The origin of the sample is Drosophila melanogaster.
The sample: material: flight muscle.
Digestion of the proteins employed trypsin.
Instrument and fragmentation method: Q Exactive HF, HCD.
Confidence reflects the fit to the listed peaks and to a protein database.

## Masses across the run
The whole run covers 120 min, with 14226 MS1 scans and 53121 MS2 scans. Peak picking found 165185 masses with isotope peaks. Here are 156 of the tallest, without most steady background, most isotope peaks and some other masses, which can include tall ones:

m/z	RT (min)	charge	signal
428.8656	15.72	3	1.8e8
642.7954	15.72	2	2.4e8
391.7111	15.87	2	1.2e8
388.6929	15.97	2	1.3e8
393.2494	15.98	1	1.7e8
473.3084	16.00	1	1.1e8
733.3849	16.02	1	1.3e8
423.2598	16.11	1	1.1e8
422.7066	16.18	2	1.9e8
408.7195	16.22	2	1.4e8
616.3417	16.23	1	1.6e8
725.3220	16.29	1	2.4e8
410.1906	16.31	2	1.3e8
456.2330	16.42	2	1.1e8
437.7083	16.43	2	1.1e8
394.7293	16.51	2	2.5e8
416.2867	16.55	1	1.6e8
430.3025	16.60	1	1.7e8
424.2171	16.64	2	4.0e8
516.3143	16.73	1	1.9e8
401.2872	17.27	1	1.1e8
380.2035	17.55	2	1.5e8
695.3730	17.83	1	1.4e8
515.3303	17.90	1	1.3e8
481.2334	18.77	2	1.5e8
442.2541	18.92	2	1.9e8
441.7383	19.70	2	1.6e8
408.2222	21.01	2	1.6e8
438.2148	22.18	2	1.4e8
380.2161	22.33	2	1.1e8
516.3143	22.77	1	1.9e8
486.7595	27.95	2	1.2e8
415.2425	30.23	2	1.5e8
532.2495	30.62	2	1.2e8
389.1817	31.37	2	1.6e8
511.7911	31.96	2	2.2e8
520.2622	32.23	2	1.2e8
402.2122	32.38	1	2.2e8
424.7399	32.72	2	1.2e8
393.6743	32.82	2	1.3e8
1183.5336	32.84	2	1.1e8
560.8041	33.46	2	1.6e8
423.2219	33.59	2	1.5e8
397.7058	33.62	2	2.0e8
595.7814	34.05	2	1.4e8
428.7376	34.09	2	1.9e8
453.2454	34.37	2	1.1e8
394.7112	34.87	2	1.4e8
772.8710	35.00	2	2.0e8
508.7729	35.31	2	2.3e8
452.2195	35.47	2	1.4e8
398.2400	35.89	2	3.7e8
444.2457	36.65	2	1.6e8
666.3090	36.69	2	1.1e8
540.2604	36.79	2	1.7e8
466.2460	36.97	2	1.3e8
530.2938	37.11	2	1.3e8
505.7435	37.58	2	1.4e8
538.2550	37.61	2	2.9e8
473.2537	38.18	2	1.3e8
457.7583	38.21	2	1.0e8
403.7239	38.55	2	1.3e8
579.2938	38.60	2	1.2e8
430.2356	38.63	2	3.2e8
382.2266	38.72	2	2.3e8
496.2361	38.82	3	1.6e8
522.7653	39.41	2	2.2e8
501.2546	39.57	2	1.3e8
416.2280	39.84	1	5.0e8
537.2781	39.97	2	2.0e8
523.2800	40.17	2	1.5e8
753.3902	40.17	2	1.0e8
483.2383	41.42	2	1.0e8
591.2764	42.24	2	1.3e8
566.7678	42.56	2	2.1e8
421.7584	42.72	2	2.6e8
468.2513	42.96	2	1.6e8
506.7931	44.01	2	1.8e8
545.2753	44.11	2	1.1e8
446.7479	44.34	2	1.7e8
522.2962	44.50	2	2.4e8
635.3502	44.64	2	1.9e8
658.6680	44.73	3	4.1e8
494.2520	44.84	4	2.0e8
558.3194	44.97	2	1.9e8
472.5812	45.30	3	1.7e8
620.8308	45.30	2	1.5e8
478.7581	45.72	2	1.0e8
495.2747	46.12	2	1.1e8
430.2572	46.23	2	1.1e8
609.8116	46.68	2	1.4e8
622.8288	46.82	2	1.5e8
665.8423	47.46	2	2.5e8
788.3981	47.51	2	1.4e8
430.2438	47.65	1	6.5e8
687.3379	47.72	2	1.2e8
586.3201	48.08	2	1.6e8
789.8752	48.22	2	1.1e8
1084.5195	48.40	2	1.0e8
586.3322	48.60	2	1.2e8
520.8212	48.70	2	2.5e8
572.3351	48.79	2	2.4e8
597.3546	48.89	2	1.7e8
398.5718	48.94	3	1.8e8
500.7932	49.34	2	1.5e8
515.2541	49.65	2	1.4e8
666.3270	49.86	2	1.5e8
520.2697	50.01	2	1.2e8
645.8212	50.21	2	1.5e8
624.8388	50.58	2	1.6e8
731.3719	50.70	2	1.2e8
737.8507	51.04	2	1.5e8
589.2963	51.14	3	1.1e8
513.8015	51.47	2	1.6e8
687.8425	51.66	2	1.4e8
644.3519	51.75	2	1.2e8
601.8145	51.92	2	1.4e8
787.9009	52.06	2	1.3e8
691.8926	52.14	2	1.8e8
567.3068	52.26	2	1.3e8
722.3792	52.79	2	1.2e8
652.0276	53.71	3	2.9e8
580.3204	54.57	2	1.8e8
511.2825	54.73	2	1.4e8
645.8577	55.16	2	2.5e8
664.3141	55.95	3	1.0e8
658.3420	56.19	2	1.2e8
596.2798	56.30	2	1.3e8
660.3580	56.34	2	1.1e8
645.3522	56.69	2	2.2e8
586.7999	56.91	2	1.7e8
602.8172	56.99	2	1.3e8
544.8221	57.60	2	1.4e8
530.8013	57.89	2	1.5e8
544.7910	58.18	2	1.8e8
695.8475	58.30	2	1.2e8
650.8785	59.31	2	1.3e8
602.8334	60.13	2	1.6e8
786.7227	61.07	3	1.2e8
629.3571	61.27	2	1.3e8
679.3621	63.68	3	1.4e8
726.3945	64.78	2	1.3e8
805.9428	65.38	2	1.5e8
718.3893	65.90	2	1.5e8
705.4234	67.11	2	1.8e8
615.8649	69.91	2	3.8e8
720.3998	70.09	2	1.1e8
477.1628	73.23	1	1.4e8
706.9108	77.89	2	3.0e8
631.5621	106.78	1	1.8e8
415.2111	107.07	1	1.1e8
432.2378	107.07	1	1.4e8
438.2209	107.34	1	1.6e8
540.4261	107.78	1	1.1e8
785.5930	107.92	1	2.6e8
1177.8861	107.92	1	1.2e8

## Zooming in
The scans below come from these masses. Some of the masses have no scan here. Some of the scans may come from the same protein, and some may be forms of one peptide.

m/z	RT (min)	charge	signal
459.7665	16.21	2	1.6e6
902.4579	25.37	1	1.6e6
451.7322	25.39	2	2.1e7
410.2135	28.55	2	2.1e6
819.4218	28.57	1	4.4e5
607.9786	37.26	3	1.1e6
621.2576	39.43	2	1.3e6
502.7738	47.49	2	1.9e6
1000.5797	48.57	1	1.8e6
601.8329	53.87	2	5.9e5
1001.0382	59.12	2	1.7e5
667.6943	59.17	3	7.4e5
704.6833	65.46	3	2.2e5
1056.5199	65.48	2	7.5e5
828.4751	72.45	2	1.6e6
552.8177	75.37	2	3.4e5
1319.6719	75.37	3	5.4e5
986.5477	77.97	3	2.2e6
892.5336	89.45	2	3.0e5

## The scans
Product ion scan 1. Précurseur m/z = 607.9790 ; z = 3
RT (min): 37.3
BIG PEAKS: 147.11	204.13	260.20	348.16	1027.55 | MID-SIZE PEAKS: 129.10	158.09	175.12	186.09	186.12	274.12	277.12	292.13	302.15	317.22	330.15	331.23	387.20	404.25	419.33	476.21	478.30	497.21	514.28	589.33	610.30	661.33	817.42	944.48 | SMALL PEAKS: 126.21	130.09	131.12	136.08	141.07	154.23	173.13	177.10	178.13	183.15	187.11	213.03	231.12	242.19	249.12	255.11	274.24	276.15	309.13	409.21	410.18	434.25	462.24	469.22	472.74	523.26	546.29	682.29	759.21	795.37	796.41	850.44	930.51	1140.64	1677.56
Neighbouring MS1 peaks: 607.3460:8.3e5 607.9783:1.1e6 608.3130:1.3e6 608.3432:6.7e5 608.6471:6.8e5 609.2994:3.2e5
Identified fragments:
ion	m/z
y1 +R	175.12
y4 +EGD	476.21
y5 +K[+57.0215]	661.33
y7 +GV	817.42
y7++	409.21
y8 +I	930.51
y9 +P	1027.55
y9++	514.28
y10 +I	1140.64
y15+++	546.29
b2 +NA	186.09
b7	682.29
b8 +I	795.37
y3-NH3	330.15
b3-H2O	255.11
b11-NH3++	523.26
a2	158.09
int GNH	309.13
int TGNH	410.18
First choice: NASTGNHIPIGVK[+57.0215]EGDR (0.75); or another sequence or form (0.25)
Source protein: 10 kDa heat shock protein, mitochondrial (Dmel\CG11267, Q9VU35), if the peptide is right

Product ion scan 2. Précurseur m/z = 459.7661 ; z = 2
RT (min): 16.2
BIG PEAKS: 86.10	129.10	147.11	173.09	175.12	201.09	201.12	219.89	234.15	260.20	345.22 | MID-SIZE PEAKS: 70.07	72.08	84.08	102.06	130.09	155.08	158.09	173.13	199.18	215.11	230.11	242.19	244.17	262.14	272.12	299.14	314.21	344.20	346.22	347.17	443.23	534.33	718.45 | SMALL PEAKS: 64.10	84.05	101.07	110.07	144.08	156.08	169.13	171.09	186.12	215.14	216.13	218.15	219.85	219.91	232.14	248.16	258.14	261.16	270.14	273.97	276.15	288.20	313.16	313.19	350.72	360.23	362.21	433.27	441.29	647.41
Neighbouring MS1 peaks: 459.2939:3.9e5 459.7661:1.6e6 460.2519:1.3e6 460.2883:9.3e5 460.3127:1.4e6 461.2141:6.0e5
Identified fragments:
ion	m/z
y1 +K	147.11
y2 +T	248.16
y3 +K[+57.0215]	433.27
y4 +T	534.33
y5 +L	647.41
y6 +A	718.45
b2 +AE	201.09
b3 +A	272.12
y1-H2O	129.10
y1-NH3	130.09
y6-H2O++	350.72
a2	173.09
immonium E-H2O	84.05
immonium K-NH3	84.08
immonium L/I	86.10
immonium E	102.06
First choice: AEALTK[+57.0215]TK (0.90)
Source protein: 10 kDa heat shock protein, mitochondrial (Dmel\CG11267, Q9VU35)

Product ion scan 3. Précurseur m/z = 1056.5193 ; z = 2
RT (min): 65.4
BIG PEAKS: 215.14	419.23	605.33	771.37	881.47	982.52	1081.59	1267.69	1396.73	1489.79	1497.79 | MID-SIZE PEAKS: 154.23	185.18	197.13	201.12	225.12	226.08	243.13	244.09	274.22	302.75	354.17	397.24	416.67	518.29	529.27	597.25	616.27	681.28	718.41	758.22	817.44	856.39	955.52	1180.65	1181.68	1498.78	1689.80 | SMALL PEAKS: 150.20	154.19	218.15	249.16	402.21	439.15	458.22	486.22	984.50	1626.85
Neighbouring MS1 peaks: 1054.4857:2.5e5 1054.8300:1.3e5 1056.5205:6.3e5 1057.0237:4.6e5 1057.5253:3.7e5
Identified fragments:
ion	m/z
y2 +AK	218.15
y4 +SN	419.23
y5 +V	518.29
y6 +S	605.33
y7 +L	718.41
y8 +Y	881.47
y9 +T	982.52
y10 +V	1081.59
y11 +V	1180.65
y12 +S	1267.69
y13 +E	1396.73
y14 +T	1497.79
y15 +E	1626.85
b2 +EL	243.13
b4 +EN	486.22
y2-NH3	201.12
y4-NH3	402.21
b2-H2O	225.12
b3-H2O	354.17
b5-H2O	597.25
a2	215.14
a4	458.22
int EN-H2O	226.08
int EN	244.09
First choice: ELENETESVVTYLSVSNAK (0.99)
Source protein: Probable transaldolase (Taldo, Q9W1G0)

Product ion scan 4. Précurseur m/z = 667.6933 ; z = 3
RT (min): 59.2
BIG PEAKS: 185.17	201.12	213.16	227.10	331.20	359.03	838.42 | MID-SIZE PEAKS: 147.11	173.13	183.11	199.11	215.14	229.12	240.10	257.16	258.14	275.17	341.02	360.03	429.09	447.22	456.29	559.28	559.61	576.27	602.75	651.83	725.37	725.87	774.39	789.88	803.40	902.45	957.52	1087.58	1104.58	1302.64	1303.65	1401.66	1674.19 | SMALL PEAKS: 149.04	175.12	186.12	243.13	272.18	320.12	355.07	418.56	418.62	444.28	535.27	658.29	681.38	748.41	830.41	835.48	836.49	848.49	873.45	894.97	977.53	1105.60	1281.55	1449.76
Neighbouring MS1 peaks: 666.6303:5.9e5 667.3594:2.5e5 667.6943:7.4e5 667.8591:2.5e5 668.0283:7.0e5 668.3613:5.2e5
Identified fragments:
ion	m/z
y1 +K	147.11
y2 +Q	275.17
y4 +GD	447.22
y5 +E	576.27
y7 +NL	803.40
y8 +V	902.45
y9 +K[+57.0215]	1087.58
y12++ +GGT	651.83
y13 +F	1449.76
y13++	725.37
y14++ +E	789.88
y15++ +P	838.42
y15+++	559.28
y16++ +L	894.97
b2 +VL	213.16
y2-H2O	257.16
y2-NH3	258.14
a2	185.17
int PE-CO	199.11
int LE-CO	215.14
int PE	227.10
int LE	243.13
y15+++ M+1	559.61
y13++ M+1	725.87
First choice: VLLPEFGGTK[+57.0215]VNLEGDQK (0.90)
Source protein: 10 kDa heat shock protein, mitochondrial (Dmel\CG11267, Q9VU35)

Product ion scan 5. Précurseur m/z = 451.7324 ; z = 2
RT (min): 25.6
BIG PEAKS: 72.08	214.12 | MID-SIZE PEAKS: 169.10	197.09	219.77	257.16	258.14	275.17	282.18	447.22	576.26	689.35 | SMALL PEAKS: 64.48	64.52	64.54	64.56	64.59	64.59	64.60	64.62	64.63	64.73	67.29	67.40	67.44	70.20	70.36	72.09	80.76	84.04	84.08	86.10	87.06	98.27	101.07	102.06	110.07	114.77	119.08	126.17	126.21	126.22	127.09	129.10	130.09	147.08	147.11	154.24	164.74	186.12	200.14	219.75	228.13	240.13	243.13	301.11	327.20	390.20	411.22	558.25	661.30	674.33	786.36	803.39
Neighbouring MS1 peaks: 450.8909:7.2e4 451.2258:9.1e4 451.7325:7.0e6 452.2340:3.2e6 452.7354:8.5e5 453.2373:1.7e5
Compared with scan 4, the neutral mass is about 1098.61 Da lighter. The peaks in common include scan 4's y1, y2, y4, y5 and y7.
Identified fragments:
ion	m/z
y1 +K	147.11
y2 +Q	275.17
y3 +D	390.20
y4 +G	447.22
y5 +E	576.26
y6 +L	689.35
y7 +N	803.39
b2 +VN	214.12
b3 +L	327.20
y1-H2O	129.10
y1-NH3	130.09
y2-H2O	257.16
y2-NH3	258.14
y5-H2O	558.25
y7-NH3	786.36
b2-NH3	197.09
a2	186.12
int NL-CO	200.14
int NL	228.13
int LE	243.13
int GDQ	301.11
immonium V	72.08
immonium E-H2O	84.04
immonium K-NH3	84.08
immonium L/I	86.10
immonium N	87.06
immonium Q	101.07
immonium E	102.06
First choice: VNLEGDQK (0.99)
Source protein: 10 kDa heat shock protein, mitochondrial (Dmel\CG11267, Q9VU35)

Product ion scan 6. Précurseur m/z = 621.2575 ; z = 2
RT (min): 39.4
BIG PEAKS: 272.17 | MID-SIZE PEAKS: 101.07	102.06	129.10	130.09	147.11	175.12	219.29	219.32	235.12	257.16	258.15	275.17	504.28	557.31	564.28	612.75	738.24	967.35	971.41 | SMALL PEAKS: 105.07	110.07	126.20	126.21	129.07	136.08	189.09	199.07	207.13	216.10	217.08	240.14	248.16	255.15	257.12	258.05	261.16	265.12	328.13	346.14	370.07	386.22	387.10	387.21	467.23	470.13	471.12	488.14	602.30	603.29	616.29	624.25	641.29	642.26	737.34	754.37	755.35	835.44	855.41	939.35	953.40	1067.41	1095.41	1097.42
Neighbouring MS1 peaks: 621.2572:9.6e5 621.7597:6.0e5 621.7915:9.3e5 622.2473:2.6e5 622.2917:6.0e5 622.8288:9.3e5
Identified fragments: nothing assigned
First choice: unidentified

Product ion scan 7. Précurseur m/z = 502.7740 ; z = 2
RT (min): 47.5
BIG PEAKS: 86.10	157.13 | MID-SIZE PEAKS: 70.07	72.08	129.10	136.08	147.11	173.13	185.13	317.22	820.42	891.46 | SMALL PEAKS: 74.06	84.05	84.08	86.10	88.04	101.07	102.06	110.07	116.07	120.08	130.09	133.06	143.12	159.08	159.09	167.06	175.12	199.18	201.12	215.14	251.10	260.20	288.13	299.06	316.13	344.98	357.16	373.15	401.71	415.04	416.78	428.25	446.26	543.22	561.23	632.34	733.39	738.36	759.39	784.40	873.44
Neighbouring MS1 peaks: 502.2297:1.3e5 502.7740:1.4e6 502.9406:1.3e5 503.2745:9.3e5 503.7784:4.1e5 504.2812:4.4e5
Identified fragments:
ion	m/z
y1 +K	147.11
y2 +I	260.20
y3 +G	317.22
y4 +E	446.26
y5 +W	632.34
y6 +T	733.39
y7 +S	820.42
y8 +A	891.46
b2 +LA	185.13
y1-H2O	129.10
y1-NH3	130.09
y4-H2O	428.25
y7-H2O++	401.71
y8-H2O	873.44
a2	157.13
int AS	159.08
int TW	288.13
int WE	316.13
int WEG	373.15
immonium T	74.06
immonium E-H2O	84.05
immonium K-NH3	84.08
immonium L/I	86.10
immonium E	102.06
immonium W	159.09
First choice: LASTWEGIK (0.99)
Source protein: Probable transaldolase (Taldo, Q9W1G0)

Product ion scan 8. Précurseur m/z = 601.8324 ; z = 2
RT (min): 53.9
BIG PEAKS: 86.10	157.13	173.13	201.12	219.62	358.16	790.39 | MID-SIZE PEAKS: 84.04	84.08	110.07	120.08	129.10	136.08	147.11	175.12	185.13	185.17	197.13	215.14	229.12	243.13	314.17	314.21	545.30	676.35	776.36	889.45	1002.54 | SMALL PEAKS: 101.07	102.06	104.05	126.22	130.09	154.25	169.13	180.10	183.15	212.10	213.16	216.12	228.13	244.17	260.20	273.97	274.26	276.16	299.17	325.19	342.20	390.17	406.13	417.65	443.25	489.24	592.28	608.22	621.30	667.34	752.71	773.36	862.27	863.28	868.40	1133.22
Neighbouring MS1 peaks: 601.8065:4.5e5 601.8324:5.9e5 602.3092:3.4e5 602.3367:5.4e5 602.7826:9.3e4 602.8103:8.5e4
Identified fragments:
ion	m/z
y1 +R	175.12
y5	545.30
y6 +M	676.35
y7 +N	790.39
y8 +V	889.45
y9 +L	1002.54
b2 +TV	201.12
b3 +L	314.21
y7-NH3	773.36
a2	173.13
immonium E-H2O	84.04
immonium L/I	86.10
immonium E	102.06
immonium M	104.05
First choice: TVLVNMAEVAR (0.99)
Source protein: Eukaryotic translation initiation factor 5 (eIF5, Q9VXK6)

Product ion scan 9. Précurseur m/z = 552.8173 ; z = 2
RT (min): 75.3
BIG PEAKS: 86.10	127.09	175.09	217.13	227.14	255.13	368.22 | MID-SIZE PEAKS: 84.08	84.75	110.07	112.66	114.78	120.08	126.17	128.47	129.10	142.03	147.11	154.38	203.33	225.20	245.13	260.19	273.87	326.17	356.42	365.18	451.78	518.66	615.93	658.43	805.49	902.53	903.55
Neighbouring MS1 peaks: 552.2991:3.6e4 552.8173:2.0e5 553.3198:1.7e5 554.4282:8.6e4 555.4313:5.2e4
Identified fragments:
ion	m/z
y1 +K	147.11
y2 +L	260.19
y5 +VLW	658.43
y6 +F	805.49
y7 +P	902.53
y7++	451.78
y1-H2O	129.10
a2	175.09
immonium K-NH3	84.08
immonium L/I	86.10
immonium F	120.08
First choice: AMPFVLWLK (0.98)
Source protein: Eukaryotic translation initiation factor 5 (eIF5, Q9VXK6)

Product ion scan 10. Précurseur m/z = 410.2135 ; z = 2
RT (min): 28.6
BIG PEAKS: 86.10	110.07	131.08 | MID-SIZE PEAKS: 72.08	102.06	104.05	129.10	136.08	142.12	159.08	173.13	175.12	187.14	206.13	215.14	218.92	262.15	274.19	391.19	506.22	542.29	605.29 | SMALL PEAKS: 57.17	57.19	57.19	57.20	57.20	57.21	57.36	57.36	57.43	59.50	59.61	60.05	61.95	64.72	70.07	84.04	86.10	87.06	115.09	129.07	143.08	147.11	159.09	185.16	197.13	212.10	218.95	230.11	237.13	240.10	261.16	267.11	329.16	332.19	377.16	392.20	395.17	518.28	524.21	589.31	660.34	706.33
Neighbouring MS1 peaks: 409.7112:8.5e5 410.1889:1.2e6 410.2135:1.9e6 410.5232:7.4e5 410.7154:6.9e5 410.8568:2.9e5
Identified fragments:
ion	m/z
y1 +R	175.12
y2 +S	262.15
y3 +E	391.19
y4 +D	506.22
y5 +V	605.29
y6 +T	706.33
b2 +IT	215.14
b2-H2O	197.13
a2	187.14
immonium S	60.05
immonium V	72.08
immonium E-H2O	84.04
immonium L/I	86.10
immonium E	102.06
First choice: ITVDESR (0.99)
Source protein: Probable transaldolase (Taldo, Q9W1G0)

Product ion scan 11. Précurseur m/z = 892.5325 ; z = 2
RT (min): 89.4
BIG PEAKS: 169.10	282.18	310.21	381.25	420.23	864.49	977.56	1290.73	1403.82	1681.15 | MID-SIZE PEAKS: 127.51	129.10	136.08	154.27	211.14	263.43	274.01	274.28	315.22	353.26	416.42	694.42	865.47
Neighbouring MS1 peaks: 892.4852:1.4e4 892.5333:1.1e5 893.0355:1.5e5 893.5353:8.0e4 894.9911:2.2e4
Identified fragments:
ion	m/z
y7	864.49
y8 +L	977.56
y11 +AEL	1290.73
y12 +L	1403.82
b2 +AP	169.10
b3 +L	282.18
b4 +V	381.25
y1-H2O	129.10
a4	353.26
int PL	211.14
int PLV	310.21
First choice: APLVLAELLFTENIIK (0.90)
Source protein: Eukaryotic translation initiation factor 5 (eIF5, Q9VXK6)

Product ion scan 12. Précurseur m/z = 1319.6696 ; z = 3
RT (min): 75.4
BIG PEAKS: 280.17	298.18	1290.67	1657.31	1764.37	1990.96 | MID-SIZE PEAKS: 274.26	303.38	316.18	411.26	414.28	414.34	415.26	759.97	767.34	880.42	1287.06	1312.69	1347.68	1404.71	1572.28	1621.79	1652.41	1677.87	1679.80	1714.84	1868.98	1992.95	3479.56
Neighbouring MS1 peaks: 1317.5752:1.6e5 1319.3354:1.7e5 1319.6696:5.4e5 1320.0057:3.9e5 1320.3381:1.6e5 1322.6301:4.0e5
Identified fragments:
ion	m/z
y7	767.34
y8 +L	880.42
y12	1290.67
y13 +N	1404.71
y16 +ATT	1677.87
y19 +PTD	1990.96
y30++	1621.79
y32++ +AD	1714.84
y33++ +V	1764.37
b3 +ITT	316.18
b3-H2O	298.18
b4-H2O	411.26
int TTIV	415.26
First choice: ITTIVADTGDFEAINIYKPTDATTNPSLILSASSMER isolated at M+1 (0.90)
Source protein: Probable transaldolase (Taldo, Q9W1G0)

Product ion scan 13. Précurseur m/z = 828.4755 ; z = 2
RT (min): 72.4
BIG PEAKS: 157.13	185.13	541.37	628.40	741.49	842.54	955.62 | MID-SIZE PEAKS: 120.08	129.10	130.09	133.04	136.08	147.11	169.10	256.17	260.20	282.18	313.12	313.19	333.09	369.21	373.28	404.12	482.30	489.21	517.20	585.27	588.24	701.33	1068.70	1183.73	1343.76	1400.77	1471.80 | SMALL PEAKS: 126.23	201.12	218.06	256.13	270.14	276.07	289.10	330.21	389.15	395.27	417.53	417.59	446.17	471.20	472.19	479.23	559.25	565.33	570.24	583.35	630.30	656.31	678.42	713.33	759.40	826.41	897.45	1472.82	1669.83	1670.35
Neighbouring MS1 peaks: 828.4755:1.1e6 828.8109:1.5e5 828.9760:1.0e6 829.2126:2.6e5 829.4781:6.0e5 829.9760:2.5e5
Identified fragments:
ion	m/z
y1 +K	147.11
y2 +L	260.20
y3 +L	373.28
y5 +PA	541.37
y6 +S	628.40
y7 +I	741.49
y8 +T	842.54
y9 +L	955.62
y10 +L	1068.70
y11 +D	1183.73
y12 +C[+57.0215]	1343.76
y13 +G	1400.77
b2 +AL	185.13
b3 +A	256.17
b4 +G	313.19
b6 +C[+57.0215]D	588.24
b7 +L	701.33
y1-H2O	129.10
y1-NH3	130.09
b9-H2O	897.45
a2	157.13
int PA	169.10
int IS	201.12
int GC[+57.0215]	218.06
int SPA	256.13
int C[+57.0215]D	276.07
int PAL	282.18
int AGC[+57.0215]	289.10
int GC[+57.0215]D	333.09
int ISPA	369.21
int C[+57.0215]DL	389.15
int PALL	395.27
int AGC[+57.0215]D	404.12
int GC[+57.0215]DL	446.17
immonium C(cam)	133.04
First choice: ALAGC[+57.0215]DLLTISPALLK (0.99)
Source protein: Probable transaldolase (Taldo, Q9W1G0)

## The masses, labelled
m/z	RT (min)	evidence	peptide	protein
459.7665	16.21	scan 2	AEALTK[+57.0215]TK	10 kDa heat shock protein, mitochondrial (Q9VU35)
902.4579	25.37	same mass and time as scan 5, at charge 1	VNLEGDQK	10 kDa heat shock protein, mitochondrial (Q9VU35)
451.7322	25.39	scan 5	VNLEGDQK	10 kDa heat shock protein, mitochondrial (Q9VU35)
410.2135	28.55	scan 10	ITVDESR	Taldo
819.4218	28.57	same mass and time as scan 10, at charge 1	ITVDESR	Taldo
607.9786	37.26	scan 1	NASTGNHIPIGVK[+57.0215]EGDR (uncertain)	10 kDa heat shock protein, mitochondrial (Q9VU35), if the peptide is right
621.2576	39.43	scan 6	unassigned	-
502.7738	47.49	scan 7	LASTWEGIK	Taldo
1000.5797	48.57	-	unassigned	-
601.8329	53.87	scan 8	TVLVNMAEVAR	eIF5
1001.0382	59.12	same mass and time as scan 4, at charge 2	VLLPEFGGTK[+57.0215]VNLEGDQK	10 kDa heat shock protein, mitochondrial (Q9VU35)
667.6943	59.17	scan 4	VLLPEFGGTK[+57.0215]VNLEGDQK	10 kDa heat shock protein, mitochondrial (Q9VU35)
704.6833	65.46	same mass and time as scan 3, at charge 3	ELENETESVVTYLSVSNAK	Taldo
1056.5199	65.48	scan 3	ELENETESVVTYLSVSNAK	Taldo
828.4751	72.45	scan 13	ALAGC[+57.0215]DLLTISPALLK	Taldo
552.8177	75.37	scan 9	AMPFVLWLK	eIF5
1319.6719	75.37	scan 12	ITTIVADTGDFEAINIYKPTDATTNPSLILSASSMER isolated at M+1	Taldo
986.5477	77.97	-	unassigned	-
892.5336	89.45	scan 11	APLVLAELLFTENIIK	eIF5

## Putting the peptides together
- Scans 2, 4 and 5: 3 peptides of 10 kDa heat shock protein, mitochondrial (Dmel\CG11267, Q9VU35). These scans cover residues 20-27 and 71-88 of its 103 residues. Scan 1 may belong here too.
- Scans 3, 7, 10, 12 and 13: 5 peptides of Probable transaldolase (Taldo, Q9W1G0). These scans cover residues 21-57, 143-151, 246-280 and 287-293 of its 331 residues.
- Scans 8, 9 and 11: 3 peptides of Eukaryotic translation initiation factor 5 (eIF5, Q9VXK6). These scans cover residues 35-45, 299-314 and 398-406 of its 464 residues.